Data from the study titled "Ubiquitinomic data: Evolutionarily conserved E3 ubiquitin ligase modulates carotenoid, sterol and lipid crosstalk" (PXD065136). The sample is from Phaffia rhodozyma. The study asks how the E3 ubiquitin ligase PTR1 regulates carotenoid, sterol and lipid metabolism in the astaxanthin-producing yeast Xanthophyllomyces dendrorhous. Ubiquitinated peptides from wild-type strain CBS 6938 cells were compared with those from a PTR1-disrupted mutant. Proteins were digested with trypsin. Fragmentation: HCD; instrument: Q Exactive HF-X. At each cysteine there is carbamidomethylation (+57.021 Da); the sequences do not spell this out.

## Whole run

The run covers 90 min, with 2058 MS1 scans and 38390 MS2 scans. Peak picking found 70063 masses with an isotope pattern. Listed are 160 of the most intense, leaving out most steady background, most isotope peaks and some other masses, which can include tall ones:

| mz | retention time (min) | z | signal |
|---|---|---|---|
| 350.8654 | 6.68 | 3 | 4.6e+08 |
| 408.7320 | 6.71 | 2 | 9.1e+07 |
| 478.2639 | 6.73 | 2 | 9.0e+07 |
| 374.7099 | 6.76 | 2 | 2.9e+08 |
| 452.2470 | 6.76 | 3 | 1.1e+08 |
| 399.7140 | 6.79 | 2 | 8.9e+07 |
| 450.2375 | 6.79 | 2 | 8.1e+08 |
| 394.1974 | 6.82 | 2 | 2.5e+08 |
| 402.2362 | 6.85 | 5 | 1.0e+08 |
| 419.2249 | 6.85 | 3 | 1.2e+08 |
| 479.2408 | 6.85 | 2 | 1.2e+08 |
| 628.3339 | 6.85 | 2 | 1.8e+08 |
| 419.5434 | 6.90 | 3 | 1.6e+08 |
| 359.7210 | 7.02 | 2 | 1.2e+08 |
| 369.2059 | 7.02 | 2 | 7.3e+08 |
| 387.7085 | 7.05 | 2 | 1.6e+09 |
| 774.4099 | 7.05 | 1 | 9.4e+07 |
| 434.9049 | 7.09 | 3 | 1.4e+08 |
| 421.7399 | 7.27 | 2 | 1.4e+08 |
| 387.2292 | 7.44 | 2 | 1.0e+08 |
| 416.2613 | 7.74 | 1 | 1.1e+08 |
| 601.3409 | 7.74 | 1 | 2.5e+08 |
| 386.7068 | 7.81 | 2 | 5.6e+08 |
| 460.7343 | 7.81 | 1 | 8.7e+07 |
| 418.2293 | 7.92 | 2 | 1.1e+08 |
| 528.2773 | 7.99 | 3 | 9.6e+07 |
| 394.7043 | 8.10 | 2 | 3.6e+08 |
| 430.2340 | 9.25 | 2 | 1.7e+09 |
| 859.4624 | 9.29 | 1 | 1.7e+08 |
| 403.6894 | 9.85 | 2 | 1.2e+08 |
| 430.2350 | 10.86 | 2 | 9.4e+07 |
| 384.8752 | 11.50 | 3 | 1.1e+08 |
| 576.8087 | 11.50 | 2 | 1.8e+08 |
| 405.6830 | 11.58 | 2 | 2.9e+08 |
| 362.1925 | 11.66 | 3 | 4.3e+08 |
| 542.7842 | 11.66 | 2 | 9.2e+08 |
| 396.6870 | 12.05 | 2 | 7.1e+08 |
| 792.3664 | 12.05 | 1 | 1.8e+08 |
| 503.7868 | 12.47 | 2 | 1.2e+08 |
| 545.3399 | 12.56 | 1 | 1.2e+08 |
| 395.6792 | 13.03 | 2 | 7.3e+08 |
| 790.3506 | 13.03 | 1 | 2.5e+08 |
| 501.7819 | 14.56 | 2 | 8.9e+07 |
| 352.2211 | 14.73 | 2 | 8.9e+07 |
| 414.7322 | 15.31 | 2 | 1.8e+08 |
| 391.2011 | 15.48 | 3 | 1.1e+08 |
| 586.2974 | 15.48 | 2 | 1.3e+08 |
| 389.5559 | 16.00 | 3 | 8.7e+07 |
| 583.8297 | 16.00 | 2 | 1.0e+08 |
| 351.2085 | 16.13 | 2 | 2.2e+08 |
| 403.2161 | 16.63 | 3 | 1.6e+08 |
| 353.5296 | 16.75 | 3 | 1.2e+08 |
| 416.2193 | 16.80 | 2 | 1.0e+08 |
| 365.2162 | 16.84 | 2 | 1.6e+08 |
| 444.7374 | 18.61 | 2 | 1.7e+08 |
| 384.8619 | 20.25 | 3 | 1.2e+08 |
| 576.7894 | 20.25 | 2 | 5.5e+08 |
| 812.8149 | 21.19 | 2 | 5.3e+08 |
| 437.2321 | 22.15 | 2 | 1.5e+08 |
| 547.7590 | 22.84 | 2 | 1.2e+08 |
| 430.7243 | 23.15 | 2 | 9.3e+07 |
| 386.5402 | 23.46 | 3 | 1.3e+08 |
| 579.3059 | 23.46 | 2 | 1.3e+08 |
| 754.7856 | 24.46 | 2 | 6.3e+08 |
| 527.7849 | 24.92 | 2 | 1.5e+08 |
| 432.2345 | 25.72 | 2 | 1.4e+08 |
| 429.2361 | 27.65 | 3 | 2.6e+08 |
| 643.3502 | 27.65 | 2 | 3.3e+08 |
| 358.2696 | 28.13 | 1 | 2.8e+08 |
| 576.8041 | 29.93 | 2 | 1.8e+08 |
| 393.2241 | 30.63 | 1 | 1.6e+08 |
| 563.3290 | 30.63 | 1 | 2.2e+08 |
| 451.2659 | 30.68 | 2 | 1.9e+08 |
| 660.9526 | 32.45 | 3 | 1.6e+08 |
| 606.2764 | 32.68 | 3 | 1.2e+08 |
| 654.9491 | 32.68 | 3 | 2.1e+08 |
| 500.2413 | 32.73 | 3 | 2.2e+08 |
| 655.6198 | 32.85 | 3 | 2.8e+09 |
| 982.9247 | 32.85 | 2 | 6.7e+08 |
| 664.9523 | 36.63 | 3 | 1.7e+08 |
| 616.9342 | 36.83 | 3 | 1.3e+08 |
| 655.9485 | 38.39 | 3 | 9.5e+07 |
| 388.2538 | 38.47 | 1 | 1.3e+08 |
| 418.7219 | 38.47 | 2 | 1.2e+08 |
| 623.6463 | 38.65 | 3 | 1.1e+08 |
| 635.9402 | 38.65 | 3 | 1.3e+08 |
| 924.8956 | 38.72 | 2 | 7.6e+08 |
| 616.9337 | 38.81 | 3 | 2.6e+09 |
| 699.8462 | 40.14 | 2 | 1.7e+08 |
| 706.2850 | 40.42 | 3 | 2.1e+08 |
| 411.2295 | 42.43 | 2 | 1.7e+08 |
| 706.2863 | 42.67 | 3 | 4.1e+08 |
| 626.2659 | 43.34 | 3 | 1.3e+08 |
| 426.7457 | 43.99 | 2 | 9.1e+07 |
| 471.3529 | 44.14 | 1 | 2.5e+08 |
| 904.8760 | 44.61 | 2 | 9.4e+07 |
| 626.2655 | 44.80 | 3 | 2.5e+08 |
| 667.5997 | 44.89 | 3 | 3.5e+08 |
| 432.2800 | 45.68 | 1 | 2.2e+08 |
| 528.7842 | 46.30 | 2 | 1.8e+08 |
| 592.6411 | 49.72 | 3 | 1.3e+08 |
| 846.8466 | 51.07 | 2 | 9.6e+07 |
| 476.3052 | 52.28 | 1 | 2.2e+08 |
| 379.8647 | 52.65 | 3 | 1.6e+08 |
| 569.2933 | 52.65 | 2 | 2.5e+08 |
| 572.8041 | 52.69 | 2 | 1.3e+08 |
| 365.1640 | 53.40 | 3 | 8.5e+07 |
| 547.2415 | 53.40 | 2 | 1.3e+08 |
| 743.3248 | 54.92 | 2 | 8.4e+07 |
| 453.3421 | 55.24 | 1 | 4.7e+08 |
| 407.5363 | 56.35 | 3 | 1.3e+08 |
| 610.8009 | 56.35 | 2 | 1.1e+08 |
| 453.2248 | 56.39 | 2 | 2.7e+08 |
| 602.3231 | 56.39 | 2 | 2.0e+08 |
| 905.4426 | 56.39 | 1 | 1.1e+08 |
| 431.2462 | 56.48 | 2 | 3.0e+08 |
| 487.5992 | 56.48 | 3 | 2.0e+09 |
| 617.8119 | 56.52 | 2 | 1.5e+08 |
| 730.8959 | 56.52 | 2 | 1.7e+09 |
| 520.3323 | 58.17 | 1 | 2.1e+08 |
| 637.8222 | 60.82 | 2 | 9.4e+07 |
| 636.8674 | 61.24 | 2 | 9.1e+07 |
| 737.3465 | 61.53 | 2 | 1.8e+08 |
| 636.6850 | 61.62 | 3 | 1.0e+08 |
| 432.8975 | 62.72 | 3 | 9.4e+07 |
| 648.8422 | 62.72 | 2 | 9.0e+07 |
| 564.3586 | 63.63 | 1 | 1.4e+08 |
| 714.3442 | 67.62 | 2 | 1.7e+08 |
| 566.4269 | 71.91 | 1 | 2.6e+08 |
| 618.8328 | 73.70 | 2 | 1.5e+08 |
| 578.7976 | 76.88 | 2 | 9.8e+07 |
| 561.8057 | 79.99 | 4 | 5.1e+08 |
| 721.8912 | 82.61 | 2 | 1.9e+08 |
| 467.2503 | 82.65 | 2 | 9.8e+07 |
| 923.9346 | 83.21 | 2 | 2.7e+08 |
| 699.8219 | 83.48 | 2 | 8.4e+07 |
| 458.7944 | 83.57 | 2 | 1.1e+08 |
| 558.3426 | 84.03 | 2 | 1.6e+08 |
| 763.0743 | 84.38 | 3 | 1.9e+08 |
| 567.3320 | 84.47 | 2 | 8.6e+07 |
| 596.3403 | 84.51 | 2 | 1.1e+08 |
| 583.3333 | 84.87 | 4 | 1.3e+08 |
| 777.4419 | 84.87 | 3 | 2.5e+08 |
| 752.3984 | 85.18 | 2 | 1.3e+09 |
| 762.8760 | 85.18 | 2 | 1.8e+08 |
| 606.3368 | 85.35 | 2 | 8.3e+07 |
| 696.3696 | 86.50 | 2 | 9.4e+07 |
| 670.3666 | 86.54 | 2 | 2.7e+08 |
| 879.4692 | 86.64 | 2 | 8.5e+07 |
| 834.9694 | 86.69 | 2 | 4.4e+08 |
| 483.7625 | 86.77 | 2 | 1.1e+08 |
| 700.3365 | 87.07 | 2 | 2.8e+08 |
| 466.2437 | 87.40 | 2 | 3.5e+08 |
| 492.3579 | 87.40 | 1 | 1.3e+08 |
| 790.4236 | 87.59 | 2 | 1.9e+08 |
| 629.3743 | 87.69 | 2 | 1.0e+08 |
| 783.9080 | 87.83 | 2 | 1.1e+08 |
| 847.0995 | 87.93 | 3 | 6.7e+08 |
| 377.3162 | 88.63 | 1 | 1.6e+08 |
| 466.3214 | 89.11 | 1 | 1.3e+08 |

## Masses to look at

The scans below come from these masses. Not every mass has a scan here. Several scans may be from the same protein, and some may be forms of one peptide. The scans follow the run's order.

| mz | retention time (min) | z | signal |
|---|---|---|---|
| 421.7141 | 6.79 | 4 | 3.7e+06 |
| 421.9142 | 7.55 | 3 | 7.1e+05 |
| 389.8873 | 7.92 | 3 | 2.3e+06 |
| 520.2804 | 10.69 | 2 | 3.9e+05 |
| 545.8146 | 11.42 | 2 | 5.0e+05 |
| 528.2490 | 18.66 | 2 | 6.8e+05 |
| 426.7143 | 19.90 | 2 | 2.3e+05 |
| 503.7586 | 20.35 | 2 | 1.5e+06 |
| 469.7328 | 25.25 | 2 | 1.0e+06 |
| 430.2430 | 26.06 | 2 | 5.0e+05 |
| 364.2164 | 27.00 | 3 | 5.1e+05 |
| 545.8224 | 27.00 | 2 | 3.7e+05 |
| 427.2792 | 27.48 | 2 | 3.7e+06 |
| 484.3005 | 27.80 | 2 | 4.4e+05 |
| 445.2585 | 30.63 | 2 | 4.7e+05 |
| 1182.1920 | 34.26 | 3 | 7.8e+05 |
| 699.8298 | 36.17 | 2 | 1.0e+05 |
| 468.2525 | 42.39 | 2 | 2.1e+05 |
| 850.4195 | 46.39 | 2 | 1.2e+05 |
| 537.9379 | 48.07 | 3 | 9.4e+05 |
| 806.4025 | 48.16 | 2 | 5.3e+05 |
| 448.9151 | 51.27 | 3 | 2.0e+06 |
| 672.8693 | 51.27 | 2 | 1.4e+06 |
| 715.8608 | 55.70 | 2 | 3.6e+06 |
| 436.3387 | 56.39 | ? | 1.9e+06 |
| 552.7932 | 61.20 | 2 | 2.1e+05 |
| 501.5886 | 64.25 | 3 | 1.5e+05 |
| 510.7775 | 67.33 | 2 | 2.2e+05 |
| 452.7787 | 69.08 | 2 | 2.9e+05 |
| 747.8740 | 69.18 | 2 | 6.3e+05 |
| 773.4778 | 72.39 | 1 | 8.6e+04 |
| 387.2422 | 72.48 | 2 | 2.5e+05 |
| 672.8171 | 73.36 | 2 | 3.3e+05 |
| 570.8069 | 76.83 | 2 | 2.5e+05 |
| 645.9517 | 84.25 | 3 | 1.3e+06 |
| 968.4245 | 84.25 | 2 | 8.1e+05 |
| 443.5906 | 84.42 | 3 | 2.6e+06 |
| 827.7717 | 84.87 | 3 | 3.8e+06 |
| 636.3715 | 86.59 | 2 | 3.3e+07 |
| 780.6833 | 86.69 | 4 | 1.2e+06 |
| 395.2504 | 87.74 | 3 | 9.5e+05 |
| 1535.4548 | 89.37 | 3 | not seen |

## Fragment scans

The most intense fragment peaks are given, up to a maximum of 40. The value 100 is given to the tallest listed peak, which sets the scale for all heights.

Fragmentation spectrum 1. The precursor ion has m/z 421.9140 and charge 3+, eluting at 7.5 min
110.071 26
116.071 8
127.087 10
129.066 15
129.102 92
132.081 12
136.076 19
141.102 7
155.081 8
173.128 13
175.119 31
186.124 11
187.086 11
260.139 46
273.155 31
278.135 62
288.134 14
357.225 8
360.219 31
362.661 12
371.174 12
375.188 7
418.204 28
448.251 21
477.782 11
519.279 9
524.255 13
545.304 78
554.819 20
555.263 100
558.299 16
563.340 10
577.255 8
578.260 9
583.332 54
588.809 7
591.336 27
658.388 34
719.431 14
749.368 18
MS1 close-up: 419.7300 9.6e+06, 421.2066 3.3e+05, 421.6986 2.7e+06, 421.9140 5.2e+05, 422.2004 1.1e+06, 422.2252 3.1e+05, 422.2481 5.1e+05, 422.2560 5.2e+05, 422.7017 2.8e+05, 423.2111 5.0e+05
Best hit: TVRPHKPSVSR
Probability correct: 0.99
Assignments:
y1 175.119
y4 448.251
y5 545.304
y5^2 273.155
b3 357.225
b5 591.336
b6 719.431
b6^2 360.219
a2 173.128
a5 563.340
imm(H) 110.071

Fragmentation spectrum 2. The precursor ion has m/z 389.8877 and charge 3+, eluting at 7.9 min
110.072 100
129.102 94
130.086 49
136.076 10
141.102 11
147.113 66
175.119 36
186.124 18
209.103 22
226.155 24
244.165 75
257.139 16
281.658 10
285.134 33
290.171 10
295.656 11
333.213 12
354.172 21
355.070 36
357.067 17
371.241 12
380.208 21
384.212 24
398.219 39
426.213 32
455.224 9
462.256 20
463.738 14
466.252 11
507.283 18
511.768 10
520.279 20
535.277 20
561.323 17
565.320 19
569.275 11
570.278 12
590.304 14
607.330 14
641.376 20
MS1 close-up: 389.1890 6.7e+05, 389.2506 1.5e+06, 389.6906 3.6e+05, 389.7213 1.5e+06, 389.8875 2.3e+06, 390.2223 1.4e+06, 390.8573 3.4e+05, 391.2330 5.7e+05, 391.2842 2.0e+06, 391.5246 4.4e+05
Best hit: KINNHVESVK
Probability correct: 0.99
Assignments:
y1 147.113
y3 333.213
y4 462.256
y5 561.323
y8^2 463.738
y9^2 520.279
b5 607.330
y1-H2O 129.102
y1-NH3 130.086
y8-NH3^2 455.224
y9-NH3^2 511.768
b5-NH3 590.304
b5-NH3^2 295.656
precursor-NH3^3 384.212
imm(H) 110.072

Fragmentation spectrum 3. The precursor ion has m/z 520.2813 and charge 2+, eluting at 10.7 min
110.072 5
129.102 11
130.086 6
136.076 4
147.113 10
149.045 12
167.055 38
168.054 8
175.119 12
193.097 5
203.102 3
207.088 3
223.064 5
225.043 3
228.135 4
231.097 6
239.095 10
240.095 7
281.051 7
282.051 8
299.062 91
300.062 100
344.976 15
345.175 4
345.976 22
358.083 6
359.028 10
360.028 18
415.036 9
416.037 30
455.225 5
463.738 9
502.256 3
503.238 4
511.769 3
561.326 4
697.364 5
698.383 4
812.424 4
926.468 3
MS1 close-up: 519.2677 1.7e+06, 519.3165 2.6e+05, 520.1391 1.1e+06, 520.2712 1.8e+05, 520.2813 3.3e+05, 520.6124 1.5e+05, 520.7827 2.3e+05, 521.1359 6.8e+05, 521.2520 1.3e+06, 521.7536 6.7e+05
Against scan 2, this peptide measures about 128.09 Da lighter. Shared peaks include scan 2's y1, y5 and y8^2.
Best hit: INNHVESVK
Probability correct: 0.90
Assignments:
y1 147.113
y5 561.326
y6 698.383
y7 812.424
y8 926.468
y8^2 463.738
b2 228.135
y1-H2O 129.102
y1-NH3 130.086
y8-NH3^2 455.225
b6-H2O^2 345.175
precursor-NH3^2 511.769
imm(H) 110.072

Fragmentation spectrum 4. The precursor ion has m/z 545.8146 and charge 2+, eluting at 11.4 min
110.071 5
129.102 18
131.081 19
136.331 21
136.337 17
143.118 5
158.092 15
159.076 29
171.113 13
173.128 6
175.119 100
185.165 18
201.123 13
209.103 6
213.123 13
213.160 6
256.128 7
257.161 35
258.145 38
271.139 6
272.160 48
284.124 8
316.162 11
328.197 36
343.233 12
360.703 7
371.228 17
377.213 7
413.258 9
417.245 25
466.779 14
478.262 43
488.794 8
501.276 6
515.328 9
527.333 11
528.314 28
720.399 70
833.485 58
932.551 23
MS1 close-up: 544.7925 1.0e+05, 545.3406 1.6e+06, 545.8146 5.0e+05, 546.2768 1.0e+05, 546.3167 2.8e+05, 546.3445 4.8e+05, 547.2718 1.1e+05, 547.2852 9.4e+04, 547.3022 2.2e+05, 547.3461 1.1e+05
Best hit: SAVIK(gg)TTTR
Probability correct: 0.99
Assignments:
y1 175.119
y3 377.213
y4 478.262
y5 720.399
y5^2 360.703
y6 833.485
y6^2 417.245
y7 932.551
y7^2 466.779
b2 159.076
b3 258.145
b4 371.228
y1-NH3 158.092
a2 131.081
a4 343.233
internal AV-CO 143.118
internal AV 171.113
internal VI-CO 185.165
internal VI 213.160

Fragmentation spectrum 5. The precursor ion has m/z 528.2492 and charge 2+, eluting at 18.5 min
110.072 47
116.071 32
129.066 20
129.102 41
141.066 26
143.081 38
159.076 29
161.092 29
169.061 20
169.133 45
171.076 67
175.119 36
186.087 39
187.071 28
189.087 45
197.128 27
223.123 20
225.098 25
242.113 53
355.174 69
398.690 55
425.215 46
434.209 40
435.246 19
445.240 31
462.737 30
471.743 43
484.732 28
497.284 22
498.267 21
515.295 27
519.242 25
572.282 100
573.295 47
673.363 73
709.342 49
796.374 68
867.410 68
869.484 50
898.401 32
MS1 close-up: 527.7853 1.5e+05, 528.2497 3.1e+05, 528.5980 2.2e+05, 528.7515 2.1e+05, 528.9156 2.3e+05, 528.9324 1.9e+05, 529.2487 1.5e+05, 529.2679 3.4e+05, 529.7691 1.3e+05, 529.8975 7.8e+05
Best hit: STASHFYSR
Probability correct: 0.99
Assignments:
y1 175.119
y3 425.215
y4 572.282
y5 709.342
y5^2 355.174
y6 796.374
y6^2 398.690
y7 867.410
y7^2 434.209
y8^2 484.732
b2 189.087
b2-H2O 171.076
b3-H2O 242.113
a2 161.092
precursor-H2O^2 519.242
internal AS-H2O 141.066
internal AS 159.076
internal SH 225.098
imm(H) 110.072

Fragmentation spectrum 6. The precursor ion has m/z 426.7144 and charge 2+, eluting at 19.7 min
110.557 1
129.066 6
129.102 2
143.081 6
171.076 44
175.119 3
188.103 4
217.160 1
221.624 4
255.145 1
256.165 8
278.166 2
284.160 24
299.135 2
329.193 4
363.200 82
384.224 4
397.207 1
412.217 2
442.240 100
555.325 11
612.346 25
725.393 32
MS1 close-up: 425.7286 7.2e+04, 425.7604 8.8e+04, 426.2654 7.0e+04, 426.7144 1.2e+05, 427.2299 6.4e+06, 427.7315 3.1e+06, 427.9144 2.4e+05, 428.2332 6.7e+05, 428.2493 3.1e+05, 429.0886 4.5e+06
Best hit: no reliable match

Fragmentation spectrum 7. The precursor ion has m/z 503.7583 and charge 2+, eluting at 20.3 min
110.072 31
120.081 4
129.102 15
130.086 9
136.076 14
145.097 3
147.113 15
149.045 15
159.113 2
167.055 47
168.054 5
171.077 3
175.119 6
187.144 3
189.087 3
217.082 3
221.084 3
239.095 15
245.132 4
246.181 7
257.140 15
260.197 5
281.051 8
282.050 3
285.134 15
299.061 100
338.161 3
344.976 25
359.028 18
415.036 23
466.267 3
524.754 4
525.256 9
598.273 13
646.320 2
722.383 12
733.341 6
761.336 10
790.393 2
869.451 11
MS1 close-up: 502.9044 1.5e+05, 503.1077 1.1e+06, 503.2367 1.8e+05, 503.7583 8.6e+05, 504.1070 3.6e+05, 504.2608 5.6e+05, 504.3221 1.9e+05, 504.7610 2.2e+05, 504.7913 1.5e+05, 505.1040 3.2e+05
Best hit: HFANAGYVK
Probability correct: 0.99
Assignments:
y1 147.113
y2 246.181
y4 466.267
y7 722.383
y8 869.451
b2 285.134
b6 598.273
b7 761.336
y1-H2O 129.102
y1-NH3 130.086
b3-H2O 338.161
a2 257.140
a7 733.341
imm(H) 110.072
imm(F) 120.081
imm(Y) 136.076

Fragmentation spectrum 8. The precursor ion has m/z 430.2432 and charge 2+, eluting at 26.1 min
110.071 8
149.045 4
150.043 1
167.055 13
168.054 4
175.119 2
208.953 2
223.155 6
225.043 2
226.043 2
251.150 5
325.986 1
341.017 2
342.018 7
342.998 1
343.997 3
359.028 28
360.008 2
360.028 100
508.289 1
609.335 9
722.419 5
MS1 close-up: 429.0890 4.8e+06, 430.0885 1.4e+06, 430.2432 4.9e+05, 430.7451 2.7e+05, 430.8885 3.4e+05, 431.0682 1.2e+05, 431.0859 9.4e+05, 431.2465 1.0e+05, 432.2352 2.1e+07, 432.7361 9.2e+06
Best hit: HLTGYLR
Probability correct: 0.99
Assignments:
y1 175.119
y4 508.289
y5 609.335
y6 722.419
b2 251.150
a2 223.155
imm(H) 110.071

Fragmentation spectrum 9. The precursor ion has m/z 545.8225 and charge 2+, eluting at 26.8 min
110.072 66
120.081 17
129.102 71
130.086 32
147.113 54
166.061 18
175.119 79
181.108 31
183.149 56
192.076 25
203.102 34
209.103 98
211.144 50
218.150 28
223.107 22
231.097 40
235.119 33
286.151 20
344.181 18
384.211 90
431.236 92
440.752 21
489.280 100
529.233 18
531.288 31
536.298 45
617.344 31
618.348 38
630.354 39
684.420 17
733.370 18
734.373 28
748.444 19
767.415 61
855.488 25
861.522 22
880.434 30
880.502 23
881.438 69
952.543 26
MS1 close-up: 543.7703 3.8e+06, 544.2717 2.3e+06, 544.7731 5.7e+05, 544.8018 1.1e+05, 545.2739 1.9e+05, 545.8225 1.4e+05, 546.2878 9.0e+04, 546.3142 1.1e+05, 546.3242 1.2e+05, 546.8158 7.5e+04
Best hit: LPLHVNQAAK
Probability correct: 0.99
Assignments:
y1 147.113
y2 218.150
y5 531.288
y6 630.354
y7 767.415
y7^2 384.211
y8 880.502
y8^2 440.752
y9^2 489.280
b2 211.144
y1-H2O 129.102
y1-NH3 130.086
b8-H2O 855.488
a2 183.149
imm(H) 110.072

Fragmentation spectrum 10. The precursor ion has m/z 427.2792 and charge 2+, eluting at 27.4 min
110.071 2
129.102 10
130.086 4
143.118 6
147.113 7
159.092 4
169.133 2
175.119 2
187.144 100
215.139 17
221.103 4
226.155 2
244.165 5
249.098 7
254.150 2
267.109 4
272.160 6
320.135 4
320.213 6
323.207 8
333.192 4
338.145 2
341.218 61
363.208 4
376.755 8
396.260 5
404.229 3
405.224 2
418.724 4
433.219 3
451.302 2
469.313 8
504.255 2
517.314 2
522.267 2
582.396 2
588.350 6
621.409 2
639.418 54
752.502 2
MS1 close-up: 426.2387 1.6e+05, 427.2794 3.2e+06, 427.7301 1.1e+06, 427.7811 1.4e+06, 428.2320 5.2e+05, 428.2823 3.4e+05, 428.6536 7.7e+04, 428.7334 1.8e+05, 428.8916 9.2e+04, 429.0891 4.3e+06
Best hit: TLGIKPPK
Probability correct: 0.99
Assignments:
y1 147.113
y2 244.165
y3 341.218
y4 469.313
y5 582.396
y6 639.418
y6^2 320.213
y7 752.502
y7^2 376.755
b2 215.139
b3 272.160
y1-H2O 129.102
y1-NH3 130.086
y2-H2O 226.155
y3-H2O 323.207
y4-H2O 451.302
b3-H2O 254.150
a2 187.144
internal GIKP 396.260
Probable second peptide in the scan: EHALAWK, charge 2, m/z 427.73; its peaks: b2 267.109, y2 333.192, b3 338.145, y3 404.229, y4 517.314, b5 522.267, y5 588.350

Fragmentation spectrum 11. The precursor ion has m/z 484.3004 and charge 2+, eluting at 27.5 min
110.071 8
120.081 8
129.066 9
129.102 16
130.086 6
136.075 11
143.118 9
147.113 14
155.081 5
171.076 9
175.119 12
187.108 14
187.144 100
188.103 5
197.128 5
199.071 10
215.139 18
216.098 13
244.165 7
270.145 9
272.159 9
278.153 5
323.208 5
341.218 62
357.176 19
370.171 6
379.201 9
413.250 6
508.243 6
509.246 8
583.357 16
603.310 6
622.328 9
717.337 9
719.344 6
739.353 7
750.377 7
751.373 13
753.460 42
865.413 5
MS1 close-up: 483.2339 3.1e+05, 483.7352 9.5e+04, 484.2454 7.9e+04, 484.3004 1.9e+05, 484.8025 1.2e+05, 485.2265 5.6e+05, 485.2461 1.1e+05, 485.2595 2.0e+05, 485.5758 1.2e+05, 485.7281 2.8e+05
Compared with scan 10, the neutral mass is about 114.04 Da heavier. Recurring here: scan 10's b2, b3, y1, y2 and y3. Moved by the same mass: that scan's y4 to 583.357, y6 to 753.460.
Best hit: TLGIK(gg)PPK
Probability correct: 0.99
Assignments:
y1 147.113
y2 244.165
y3 341.218
y4 583.357
y6 753.460
b2 215.139
b3 272.159
y1-H2O 129.102
y1-NH3 130.086
y3-H2O 323.208
b2-H2O 197.128
a2 187.144
internal GIK(gg) 413.250

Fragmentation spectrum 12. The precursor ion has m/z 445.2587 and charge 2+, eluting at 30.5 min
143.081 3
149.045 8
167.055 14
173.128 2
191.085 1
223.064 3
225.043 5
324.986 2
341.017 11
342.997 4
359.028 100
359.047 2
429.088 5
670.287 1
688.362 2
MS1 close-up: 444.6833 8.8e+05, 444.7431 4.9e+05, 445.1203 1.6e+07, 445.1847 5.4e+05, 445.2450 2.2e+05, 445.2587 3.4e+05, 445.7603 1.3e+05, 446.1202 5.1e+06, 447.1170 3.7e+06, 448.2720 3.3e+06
Best hit: TGATGTLLR
Probability correct: 0.60
Alternatives: anything else (0.40)
Assignments: none

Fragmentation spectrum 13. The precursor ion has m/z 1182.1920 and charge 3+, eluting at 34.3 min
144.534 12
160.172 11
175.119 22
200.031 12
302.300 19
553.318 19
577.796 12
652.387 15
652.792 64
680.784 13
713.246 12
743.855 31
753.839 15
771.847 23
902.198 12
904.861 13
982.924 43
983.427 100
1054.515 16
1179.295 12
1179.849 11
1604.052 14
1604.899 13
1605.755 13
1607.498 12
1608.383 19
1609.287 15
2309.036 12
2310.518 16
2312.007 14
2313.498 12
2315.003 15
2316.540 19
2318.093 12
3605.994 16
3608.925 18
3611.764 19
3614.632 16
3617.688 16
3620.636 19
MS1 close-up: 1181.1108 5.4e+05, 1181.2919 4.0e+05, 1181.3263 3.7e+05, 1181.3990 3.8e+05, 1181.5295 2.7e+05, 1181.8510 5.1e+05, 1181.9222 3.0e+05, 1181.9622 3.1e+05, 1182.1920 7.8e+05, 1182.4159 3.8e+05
Best hit: none found

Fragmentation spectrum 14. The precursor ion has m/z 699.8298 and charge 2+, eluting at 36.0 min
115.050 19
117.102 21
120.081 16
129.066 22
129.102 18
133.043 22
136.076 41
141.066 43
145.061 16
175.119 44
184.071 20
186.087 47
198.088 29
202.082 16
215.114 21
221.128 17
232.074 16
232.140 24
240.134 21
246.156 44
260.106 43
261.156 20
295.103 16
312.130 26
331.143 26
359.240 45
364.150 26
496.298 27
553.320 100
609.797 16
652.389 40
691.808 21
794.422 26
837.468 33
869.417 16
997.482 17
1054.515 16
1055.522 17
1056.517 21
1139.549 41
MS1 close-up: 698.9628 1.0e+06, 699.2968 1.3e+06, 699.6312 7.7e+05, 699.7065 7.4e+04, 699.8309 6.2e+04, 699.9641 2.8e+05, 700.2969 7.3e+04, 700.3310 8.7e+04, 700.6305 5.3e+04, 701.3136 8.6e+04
Best hit: VCAAQTNACYLK
Probability correct: 0.90
Assignments:
y7 869.417
y8 997.482
y10 1139.549
b2 260.106
b3 331.143
y1-H2O 129.102
imm(C(cam)) 133.043
imm(Y) 136.076

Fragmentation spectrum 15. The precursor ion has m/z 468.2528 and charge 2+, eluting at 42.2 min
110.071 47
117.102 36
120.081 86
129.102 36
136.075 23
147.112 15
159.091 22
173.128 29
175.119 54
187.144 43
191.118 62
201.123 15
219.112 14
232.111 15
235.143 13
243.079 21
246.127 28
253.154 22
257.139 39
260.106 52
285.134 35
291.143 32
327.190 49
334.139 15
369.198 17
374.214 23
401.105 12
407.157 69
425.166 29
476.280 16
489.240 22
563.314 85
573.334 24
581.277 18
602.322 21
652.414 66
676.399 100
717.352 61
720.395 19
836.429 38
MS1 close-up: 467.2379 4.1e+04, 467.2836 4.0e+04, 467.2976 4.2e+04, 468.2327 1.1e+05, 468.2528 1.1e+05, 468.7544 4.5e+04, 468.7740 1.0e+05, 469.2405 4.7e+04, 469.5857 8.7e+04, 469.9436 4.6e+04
Best hit: VCLSSITR
Probability correct: 0.99
Assignments:
y1 175.119
y4 476.280
y5 563.314
y6 676.399
y7 836.429
b2 260.106
a2 232.111

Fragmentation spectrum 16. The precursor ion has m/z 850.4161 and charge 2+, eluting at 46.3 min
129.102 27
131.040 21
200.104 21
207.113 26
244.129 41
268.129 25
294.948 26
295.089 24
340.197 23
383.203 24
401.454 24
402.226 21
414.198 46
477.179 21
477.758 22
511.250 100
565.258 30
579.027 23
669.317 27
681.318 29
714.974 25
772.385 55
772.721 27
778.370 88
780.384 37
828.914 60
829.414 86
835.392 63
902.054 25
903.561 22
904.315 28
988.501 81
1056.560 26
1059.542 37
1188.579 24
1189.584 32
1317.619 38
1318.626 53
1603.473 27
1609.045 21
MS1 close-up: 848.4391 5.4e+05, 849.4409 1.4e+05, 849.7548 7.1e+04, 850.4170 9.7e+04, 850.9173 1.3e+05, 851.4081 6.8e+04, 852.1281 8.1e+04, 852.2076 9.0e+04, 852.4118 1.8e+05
Best hit: no peptide assigned

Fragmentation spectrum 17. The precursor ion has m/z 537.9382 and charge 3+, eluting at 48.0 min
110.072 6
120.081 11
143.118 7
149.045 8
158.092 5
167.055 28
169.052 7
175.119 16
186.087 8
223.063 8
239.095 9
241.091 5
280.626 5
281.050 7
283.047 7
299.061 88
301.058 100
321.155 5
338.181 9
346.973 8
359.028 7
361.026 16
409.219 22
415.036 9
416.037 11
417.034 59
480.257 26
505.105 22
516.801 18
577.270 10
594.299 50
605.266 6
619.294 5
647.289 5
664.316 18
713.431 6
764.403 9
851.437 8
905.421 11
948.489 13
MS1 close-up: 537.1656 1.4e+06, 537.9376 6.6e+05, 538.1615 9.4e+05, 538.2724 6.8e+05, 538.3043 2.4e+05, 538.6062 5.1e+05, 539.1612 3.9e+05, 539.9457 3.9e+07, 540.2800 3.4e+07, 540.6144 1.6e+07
Best hit: GGANNHLPSGLNAAYR
Probability correct: 0.99
Assignments:
y1 175.119
y2 338.181
y3 409.219
y4 480.257
y5 594.299
y7 764.403
y8 851.437
y9 948.489
b3 186.087
b7 664.316
b10 905.421
y2-NH3 321.155
y5-NH3 577.270
b7-NH3 647.289
a3 158.092
imm(H) 110.072

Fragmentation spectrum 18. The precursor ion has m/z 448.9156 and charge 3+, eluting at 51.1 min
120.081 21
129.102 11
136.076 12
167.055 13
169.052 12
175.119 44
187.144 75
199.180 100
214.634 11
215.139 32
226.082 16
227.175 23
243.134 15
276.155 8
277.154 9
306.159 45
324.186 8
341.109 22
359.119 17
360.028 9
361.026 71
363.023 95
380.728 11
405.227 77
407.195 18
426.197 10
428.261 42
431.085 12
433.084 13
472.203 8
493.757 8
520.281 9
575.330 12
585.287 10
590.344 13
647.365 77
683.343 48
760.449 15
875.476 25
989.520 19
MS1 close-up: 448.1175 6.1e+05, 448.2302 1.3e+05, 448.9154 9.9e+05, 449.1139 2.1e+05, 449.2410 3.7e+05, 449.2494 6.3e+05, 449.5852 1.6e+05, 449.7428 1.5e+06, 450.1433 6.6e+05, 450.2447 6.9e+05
Best hit: LIENDIK(gg)VMR
Probability correct: 0.99
Assignments:
y1 175.119
y2 306.159
y3 405.227
y4 647.365
y4^2 324.186
y5 760.449
y5^2 380.728
y6 875.476
y7 989.520
b2 227.175
b5 585.287
a2 199.180
internal IE-CO 215.139
internal IE 243.134
internal END-H2O 341.109
internal END 359.119
internal IEND 472.203

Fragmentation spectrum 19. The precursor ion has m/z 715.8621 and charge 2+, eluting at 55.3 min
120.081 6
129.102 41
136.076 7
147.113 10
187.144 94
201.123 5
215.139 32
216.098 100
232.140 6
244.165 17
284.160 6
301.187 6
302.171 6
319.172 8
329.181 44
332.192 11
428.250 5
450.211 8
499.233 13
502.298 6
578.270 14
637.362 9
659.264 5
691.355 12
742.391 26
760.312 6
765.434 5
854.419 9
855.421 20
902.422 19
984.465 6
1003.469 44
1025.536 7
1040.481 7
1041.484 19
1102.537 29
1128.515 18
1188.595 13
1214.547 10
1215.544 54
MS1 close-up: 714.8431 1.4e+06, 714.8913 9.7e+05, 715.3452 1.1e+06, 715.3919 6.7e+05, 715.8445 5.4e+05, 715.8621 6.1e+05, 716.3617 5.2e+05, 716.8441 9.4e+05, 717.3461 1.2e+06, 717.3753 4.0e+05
Best hit: TNIVTCPACGLPK
Probability correct: 0.98
Assignments:
y1 147.113
y2 244.165
y7 742.391
y8 902.422
y9 1003.469
y10 1102.537
b2 216.098
b3 329.181
b4 428.250
y1-H2O 129.102
a3 301.187
internal PACGL 499.233
Probable second peptide in the scan: TLSSGEYIQMSGR, charge 2, m/z 714.84; its peaks: b2 215.139, y2 232.140, b3 302.171, y3 319.172, y4 450.211, y5 578.270, y6 691.355, y7 854.419, y9 1040.481, y11 1214.547

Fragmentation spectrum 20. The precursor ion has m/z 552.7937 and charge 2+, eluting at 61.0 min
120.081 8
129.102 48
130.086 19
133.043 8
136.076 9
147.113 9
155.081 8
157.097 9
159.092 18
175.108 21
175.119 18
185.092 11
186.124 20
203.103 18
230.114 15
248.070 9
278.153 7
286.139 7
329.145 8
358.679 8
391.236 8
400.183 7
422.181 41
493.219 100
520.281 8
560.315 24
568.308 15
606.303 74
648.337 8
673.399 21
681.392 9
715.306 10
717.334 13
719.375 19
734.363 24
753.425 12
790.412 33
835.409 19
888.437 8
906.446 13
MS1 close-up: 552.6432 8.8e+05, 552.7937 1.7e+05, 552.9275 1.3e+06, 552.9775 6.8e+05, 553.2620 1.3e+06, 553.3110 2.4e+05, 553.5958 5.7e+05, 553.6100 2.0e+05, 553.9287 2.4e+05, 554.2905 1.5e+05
Best hit: SSAWLTVGGAR
Probability correct: 0.90
Assignments:
y1 175.119
y6 560.315
y7 673.399
imm(W) 159.092

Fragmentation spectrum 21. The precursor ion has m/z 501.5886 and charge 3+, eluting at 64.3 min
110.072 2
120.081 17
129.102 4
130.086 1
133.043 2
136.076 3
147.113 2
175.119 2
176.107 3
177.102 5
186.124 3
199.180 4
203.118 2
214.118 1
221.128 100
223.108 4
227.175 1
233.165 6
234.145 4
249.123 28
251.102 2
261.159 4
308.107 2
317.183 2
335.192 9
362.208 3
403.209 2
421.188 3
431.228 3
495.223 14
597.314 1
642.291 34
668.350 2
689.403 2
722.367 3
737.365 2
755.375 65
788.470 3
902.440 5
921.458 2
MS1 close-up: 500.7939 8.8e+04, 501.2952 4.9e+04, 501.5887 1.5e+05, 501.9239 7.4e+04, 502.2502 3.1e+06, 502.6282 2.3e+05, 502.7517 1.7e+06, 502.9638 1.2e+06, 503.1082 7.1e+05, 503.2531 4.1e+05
Best hit: none found
Several fragments fit a peptide of similar m/z: TFLFCTSK, charge 2, m/z 502.25; its peaks: y1 147.113, y2 234.145, b2 249.123, y3 335.192, b3 362.208, y4 495.223, y5 642.291, y6 755.375, y7 902.440

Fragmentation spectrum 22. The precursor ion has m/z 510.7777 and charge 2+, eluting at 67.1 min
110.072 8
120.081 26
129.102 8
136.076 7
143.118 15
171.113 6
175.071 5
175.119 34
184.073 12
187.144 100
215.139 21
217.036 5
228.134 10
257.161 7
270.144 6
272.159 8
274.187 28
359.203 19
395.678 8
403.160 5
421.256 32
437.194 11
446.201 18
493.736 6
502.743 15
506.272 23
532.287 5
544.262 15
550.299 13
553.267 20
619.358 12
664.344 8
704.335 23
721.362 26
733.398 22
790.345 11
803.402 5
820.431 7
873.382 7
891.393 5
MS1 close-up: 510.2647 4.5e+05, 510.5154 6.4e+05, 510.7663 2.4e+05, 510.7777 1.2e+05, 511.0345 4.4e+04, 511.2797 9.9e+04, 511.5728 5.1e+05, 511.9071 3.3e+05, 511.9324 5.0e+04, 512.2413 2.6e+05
Best hit: SSLNLFPSR
Probability correct: 0.99
Assignments:
y1 175.119
y3 359.203
y4 506.272
y5 619.358
y6 733.398
b2 175.071
b3-H2O 270.144
imm(F) 120.081

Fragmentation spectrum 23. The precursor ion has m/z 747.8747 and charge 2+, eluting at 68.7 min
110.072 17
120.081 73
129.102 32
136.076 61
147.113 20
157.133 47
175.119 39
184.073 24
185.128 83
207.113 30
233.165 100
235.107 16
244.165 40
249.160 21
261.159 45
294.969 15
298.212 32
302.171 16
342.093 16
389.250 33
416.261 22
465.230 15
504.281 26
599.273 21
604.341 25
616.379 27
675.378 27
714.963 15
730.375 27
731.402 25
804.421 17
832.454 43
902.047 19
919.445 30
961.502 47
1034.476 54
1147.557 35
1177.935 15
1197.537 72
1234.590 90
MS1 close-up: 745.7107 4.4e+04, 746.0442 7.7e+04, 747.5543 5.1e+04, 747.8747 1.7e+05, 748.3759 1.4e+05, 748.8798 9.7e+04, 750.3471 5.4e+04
Best hit: IFSGEETDSILQR
Probability correct: 0.99
Assignments:
y1 175.119
y3 416.261
y5 616.379
y6 731.402
y7 832.454
y8 961.502
y10 1147.557
y11 1234.590
b2 261.159
a2 233.165
imm(F) 120.081

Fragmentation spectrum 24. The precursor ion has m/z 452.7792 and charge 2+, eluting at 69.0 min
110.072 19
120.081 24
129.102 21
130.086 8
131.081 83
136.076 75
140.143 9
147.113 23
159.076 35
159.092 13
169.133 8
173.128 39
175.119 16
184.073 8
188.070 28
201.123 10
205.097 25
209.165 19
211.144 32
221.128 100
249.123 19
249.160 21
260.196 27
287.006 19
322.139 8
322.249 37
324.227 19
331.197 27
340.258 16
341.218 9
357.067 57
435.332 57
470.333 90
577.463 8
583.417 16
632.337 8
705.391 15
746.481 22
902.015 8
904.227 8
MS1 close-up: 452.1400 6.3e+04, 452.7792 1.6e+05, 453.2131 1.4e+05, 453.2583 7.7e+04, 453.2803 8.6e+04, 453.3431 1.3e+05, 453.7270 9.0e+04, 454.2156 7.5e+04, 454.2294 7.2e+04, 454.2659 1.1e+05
Best hit: SAYIPLIK
Probability correct: 0.99
Assignments:
y1 147.113
y2 260.196
y4 470.333
y5 583.417
y6 746.481
b2 159.076
b3 322.139
y1-H2O 129.102
y1-NH3 130.086
a2 131.081
internal IPL 324.227
imm(Y) 136.076

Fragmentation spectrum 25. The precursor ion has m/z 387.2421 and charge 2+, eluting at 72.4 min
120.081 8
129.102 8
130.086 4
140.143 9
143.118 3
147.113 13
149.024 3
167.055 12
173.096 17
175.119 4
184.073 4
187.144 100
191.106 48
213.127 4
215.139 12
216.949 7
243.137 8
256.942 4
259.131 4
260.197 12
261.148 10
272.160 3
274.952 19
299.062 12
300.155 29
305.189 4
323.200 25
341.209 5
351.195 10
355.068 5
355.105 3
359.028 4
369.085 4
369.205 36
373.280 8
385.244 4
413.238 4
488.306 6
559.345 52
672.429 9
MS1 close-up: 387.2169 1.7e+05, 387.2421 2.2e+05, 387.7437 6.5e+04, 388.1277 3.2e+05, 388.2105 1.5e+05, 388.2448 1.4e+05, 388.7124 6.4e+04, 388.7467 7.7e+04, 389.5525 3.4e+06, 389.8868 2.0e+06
Best hit: TLADLLK
Probability correct: 0.99
Assignments:
y1 147.113
y2 260.197
y3 373.280
y4 488.306
y5 559.345
y6 672.429
b2 215.139
y1-H2O 129.102
y1-NH3 130.086
a2 187.144
internal LAD 300.155
internal LADL 413.238

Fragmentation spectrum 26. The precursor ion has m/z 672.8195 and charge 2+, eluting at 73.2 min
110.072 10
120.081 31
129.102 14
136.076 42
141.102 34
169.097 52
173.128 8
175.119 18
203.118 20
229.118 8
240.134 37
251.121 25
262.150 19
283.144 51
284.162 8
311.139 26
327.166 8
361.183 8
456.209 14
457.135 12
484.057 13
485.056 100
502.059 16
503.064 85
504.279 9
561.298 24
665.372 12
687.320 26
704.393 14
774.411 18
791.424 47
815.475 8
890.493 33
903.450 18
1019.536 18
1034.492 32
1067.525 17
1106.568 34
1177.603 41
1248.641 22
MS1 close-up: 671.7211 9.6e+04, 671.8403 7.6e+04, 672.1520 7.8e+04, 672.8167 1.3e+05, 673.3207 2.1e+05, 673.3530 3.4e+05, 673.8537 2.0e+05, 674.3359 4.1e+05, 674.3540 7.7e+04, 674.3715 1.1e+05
Best hit: YFMENVSIGER
Probability correct: 0.99
Assignments:
y1 175.119
y3 361.183
y5 561.298
y7 774.411
y8 903.450
y9 1034.492
b2 311.139
a2 283.144
imm(F) 120.081
imm(Y) 136.076

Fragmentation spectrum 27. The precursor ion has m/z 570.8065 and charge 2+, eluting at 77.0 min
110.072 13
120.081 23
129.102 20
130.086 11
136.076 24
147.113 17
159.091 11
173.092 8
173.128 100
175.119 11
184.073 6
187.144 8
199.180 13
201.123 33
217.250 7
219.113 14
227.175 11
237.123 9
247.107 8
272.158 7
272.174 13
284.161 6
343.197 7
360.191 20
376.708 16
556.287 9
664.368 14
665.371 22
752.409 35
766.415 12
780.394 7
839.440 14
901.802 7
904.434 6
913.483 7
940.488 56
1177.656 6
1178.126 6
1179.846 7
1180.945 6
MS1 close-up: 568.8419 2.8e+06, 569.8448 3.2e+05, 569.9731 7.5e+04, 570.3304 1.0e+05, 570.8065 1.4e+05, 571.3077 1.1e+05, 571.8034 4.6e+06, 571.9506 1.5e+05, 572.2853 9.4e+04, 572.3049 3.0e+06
Best hit: unknown

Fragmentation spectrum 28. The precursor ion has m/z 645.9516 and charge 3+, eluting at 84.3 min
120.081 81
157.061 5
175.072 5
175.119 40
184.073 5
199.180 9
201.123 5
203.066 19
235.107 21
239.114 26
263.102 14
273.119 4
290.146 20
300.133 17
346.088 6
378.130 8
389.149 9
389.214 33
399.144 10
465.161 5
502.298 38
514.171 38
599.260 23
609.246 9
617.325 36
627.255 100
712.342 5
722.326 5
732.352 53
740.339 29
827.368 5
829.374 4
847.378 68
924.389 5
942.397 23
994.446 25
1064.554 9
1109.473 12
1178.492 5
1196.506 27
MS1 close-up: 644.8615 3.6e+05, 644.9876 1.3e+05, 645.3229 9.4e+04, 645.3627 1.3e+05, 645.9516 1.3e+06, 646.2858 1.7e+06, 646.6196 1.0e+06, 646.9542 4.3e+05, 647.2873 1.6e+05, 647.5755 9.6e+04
Best hit: THCDIISDFDDDLVDR
Probability correct: 0.99
Assignments:
y1 175.119
y2 290.146
y3 389.214
y4 502.298
y5 617.325
y6 732.352
y7 847.378
y8 994.446
y9 1109.473
y10 1196.506
b2 239.114
b3 399.144
b4 514.171
b5 627.255
b6 740.339
b7 827.368
b8 942.397
y2-NH3 273.119
y7-H2O 829.374
y10-H2O 1178.492
b5-H2O 609.246
b6-H2O 722.326
b8-H2O 924.389
a5 599.260
a6 712.342
internal SD-CO 175.072
internal IS 201.123
internal SD 203.066
internal DF-CO 235.107
internal DF 263.102
internal DDD 346.088
internal DFD 378.130
internal CDI 389.149
internal SDFD 465.161
imm(F) 120.081

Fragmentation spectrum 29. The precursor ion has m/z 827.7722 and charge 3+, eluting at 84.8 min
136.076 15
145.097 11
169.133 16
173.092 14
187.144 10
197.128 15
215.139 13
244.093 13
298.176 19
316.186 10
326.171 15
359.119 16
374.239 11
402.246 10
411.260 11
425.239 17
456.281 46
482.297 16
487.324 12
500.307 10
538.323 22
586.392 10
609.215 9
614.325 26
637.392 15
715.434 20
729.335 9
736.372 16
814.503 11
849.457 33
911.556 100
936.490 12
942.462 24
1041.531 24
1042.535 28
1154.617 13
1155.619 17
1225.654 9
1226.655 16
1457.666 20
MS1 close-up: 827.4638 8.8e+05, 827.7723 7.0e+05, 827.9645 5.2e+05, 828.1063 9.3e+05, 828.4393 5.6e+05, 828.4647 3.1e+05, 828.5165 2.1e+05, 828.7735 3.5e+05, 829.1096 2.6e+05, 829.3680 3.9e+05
Best hit: TAAQNHLLSYNEDIPVEVLVQK
Probability correct: 0.99
Assignments:
y3 374.239
y4 487.324
y5 586.392
y6 715.434
y7 814.503
y8 911.556
y8^2 456.281
b2 173.092
b7 736.372
b8 849.457
b9 936.490
b13 1457.666
b13^2 729.335
a2 145.097
internal PV-CO 169.133
internal PV 197.128
internal NE 244.093
internal DIP 326.171
internal NED 359.119
internal DIPV 425.239
internal PVEVL 538.323
internal PVEVLV 637.392
imm(Y) 136.076
Probable second peptide in the scan: TLTIAIVDGGVPDAVGR, charge 2, m/z 827.46; its peaks: b2 215.139, b3 316.186, y4 402.246, b5 500.307, y6 614.325, y10 942.462, y11 1041.531, y12 1154.617, y13 1225.654

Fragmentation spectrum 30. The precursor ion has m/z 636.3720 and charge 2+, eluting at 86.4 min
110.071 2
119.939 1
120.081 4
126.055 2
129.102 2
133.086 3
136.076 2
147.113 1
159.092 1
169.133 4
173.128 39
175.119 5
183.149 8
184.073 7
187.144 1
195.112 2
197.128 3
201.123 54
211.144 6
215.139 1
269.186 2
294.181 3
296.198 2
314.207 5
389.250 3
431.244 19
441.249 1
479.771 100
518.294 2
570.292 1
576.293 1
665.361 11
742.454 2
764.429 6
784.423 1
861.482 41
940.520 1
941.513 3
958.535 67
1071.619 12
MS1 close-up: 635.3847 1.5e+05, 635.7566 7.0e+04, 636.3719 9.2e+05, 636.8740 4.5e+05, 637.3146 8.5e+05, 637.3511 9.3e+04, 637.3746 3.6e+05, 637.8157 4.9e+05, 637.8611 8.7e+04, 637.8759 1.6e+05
Best hit: TVLPPVFETLR
Probability correct: 0.99
Assignments:
y1 175.119
y3 389.250
y4 518.294
y5 665.361
y6 764.429
y7 861.482
y7^2 431.244
y8 958.535
y8^2 479.771
y9 1071.619
b2 201.123
b3 314.207
y8-H2O 940.520
y8-NH3 941.513
b3-H2O 296.198
a2 173.128
internal PV-CO 169.133
internal LP-CO 183.149
internal TL-CO 187.144
internal PP 195.112
internal PV 197.128
internal LP 211.144
internal TL 215.139
internal PPV 294.181
internal PPVF 441.249
internal PPVFE 570.292
imm(F) 120.081

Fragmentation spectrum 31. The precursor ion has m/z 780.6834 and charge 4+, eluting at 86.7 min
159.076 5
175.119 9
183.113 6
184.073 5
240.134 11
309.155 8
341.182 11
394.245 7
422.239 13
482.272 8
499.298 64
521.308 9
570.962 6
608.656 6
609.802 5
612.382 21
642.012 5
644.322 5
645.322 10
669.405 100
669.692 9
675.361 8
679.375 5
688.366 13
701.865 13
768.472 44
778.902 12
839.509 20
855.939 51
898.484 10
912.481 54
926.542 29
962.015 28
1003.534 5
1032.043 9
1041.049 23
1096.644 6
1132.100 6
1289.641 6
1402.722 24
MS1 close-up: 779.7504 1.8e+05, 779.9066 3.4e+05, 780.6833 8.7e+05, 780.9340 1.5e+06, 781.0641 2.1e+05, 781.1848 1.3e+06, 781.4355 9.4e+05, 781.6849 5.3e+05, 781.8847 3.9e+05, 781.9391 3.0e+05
Best hit: IASWSHLTNAHALPGPGIVTGLSAVGLPLNR
Probability correct: 0.99
Assignments:
y1 175.119
y4 499.298
y5 612.382
y6 669.405
y7 768.472
y8 839.509
y9 926.542
y11 1096.644
b11^2 609.802
b12 1289.641
b12^2 645.322
b13 1402.722
b13^2 701.865
b15^2 778.902
b17^2 855.939
b17^3 570.962
b18^2 912.481
b18^3 608.656
b19^2 962.015
b20^3 675.361
b21^2 1041.049
y4-NH3 482.272
b20-H2O^2 1003.534
b21-H2O^2 1032.043
b23-H2O^2 1132.100
internal AS 159.076
internal PGPG 309.155
internal PGPGI 422.239
internal PGPGIV 521.308

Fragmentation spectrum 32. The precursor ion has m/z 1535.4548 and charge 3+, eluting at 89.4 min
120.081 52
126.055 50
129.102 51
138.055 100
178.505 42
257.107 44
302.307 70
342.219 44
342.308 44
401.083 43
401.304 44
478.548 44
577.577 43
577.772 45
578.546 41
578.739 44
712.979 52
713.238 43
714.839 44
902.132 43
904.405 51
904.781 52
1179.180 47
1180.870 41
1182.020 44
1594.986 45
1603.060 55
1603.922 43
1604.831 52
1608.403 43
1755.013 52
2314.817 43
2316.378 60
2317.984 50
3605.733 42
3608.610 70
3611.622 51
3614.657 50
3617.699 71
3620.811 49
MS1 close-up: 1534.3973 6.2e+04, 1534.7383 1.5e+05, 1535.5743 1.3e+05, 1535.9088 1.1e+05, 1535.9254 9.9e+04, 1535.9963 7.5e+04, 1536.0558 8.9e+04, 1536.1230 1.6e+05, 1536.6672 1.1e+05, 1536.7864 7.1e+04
Best hit: no confident match

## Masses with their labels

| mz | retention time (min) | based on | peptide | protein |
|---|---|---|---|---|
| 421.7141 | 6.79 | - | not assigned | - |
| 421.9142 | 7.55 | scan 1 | TVRPHKPSVSR | Uncharacterized protein (A0A0F7SIQ2) |
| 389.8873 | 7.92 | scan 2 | KINNHVESVK | Translocase of outer mitochondrial membrane complex, subunit TOM20 (A0A0F7SGB6) |
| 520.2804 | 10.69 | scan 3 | INNHVESVK | Translocase of outer mitochondrial membrane complex, subunit TOM20 (A0A0F7SGB6) |
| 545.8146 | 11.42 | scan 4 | SAVIK(gg)TTTR | 26S proteasome regulatory subunit 6A (A0A0F7SF99) |
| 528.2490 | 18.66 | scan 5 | STASHFYSR | Uncharacterized protein (A0A0F7SIQ2) |
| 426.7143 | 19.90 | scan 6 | not assigned | - |
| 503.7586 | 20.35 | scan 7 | HFANAGYVK | Uncharacterized protein (A0A0F7SIQ2) |
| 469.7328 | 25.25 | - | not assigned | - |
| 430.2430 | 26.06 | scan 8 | HLTGYLR | Uncharacterized protein (A0A0F7SIQ2) |
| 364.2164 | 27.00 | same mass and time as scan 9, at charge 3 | LPLHVNQAAK | Orotidine 5'-phosphate decarboxylase (A0A0F7SM16) |
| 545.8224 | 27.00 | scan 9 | LPLHVNQAAK | Orotidine 5'-phosphate decarboxylase (A0A0F7SM16) |
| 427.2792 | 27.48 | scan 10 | TLGIKPPK | 26S proteasome regulatory subunit 6A (A0A0F7SF99) |
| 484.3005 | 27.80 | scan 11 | TLGIK(gg)PPK | 26S proteasome regulatory subunit 6A (A0A0F7SF99) |
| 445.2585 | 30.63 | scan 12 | TGATGTLLR (uncertain) | tRNA delta(2)-isopentenylpyrophosphate transferase (A0A0F7SKG8), if the peptide is right |
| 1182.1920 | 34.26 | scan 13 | not assigned | - |
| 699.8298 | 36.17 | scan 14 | VCAAQTNACYLK | 26S proteasome regulatory subunit 6A (A0A0F7SF99) |
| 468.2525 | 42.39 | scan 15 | VCLSSITR | Large ribosomal subunit protein bL32m (A0A0F7SI80) |
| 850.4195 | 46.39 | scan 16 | not assigned | - |
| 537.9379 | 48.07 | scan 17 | GGANNHLPSGLNAAYR | tRNA delta(2)-isopentenylpyrophosphate transferase (A0A0F7SKG8) |
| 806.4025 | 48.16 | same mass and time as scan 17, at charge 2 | GGANNHLPSGLNAAYR | tRNA delta(2)-isopentenylpyrophosphate transferase (A0A0F7SKG8) |
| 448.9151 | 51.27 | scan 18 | LIENDIK(gg)VMR | 26S proteasome regulatory subunit 6A (A0A0F7SF99) |
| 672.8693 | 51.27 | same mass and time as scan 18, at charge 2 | LIENDIK(gg)VMR | 26S proteasome regulatory subunit 6A (A0A0F7SF99) |
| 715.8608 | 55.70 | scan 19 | TNIVTCPACGLPK | Large ribosomal subunit protein bL32m (A0A0F7SI80) |
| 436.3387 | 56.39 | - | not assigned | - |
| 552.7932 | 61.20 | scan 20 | SSAWLTVGGAR | tRNA delta(2)-isopentenylpyrophosphate transferase (A0A0F7SKG8) |
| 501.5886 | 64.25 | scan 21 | not assigned | - |
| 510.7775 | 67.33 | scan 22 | SSLNLFPSR | Uncharacterized protein (A0A0F7SIQ2) |
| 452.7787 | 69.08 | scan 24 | SAYIPLIK | Uncharacterized protein (A0A0F7SIQ2) |
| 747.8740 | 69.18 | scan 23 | IFSGEETDSILQR | Proteasome subunit alpha type 4 (A0A0F7SEA8) |
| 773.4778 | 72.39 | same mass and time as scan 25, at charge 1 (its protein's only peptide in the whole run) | TLADLLK | E3 ubiquitin protein ligase (A0A0F7SIT1) (rests on one peptide) |
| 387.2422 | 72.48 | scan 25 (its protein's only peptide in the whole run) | TLADLLK | E3 ubiquitin protein ligase (A0A0F7SIT1) (rests on one peptide) |
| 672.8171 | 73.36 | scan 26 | YFMENVSIGER | Translocase of outer mitochondrial membrane complex, subunit TOM20 (A0A0F7SGB6) |
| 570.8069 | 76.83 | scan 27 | not assigned | - |
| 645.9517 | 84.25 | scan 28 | THCDIISDFDDDLVDR | Orotidine 5'-phosphate decarboxylase (A0A0F7SM16) |
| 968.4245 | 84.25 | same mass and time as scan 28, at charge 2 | THCDIISDFDDDLVDR | Orotidine 5'-phosphate decarboxylase (A0A0F7SM16) |
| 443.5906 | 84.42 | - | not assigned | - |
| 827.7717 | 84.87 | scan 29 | TAAQNHLLSYNEDIPVEVLVQK | Proteasome subunit alpha type 4 (A0A0F7SEA8) |
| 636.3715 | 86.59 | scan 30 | TVLPPVFETLR | Translocase of outer mitochondrial membrane complex, subunit TOM20 (A0A0F7SGB6) |
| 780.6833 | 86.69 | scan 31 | IASWSHLTNAHALPGPGIVTGLSAVGLPLNR | Orotidine 5'-phosphate decarboxylase (A0A0F7SM16) |
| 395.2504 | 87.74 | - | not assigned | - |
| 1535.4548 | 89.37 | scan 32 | not assigned | - |

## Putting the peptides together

- Scans 1, 5, 7, 8, 22 and 24: 6 peptides of Uncharacterized protein (A0A0F7SIQ2, Phaffia rhodozyma). These scans cover residues 19-29, 184-192, 197-203, 235-243, 501-508 and 766-774 of its 807 residues.
- Scans 2, 3, 26 and 30: 4 peptides of Translocase of outer mitochondrial membrane complex, subunit TOM20 (A0A0F7SGB6, Phaffia rhodozyma). These scans cover residues 47-56, 89-99 and 166-176 of its 333 residues.
- Scans 4, 10, 11, 14 and 18: 4 peptides of 26S proteasome regulatory subunit 6A (A0A0F7SF99, Phaffia rhodozyma). These scans cover residues 69-78, 142-150, 235-242 and 260-271 of its 460 residues.
- Scans 9, 28 and 31: 3 peptides of Orotidine 5'-phosphate decarboxylase (A0A0F7SM16, Phaffia rhodozyma). These scans cover residues 15-24, 65-80 and 116-146 of its 280 residues.
- Scans 15 and 19: 2 peptides of Large ribosomal subunit protein bL32m (A0A0F7SI80, Phaffia rhodozyma). These scans cover residues 90-102 and 110-117 of its 153 residues.
- Scans 17 and 20: 2 peptides of tRNA delta(2)-isopentenylpyrophosphate transferase (A0A0F7SKG8, Phaffia rhodozyma). These scans cover residues 1367-1377 and 1440-1455 of its 1628 residues. Scan 12 may belong here too.
- Scans 23 and 29: 2 peptides of Proteasome subunit alpha type 4 (A0A0F7SEA8, Phaffia rhodozyma). These scans cover residues 97-118 and 233-245 of its 274 residues.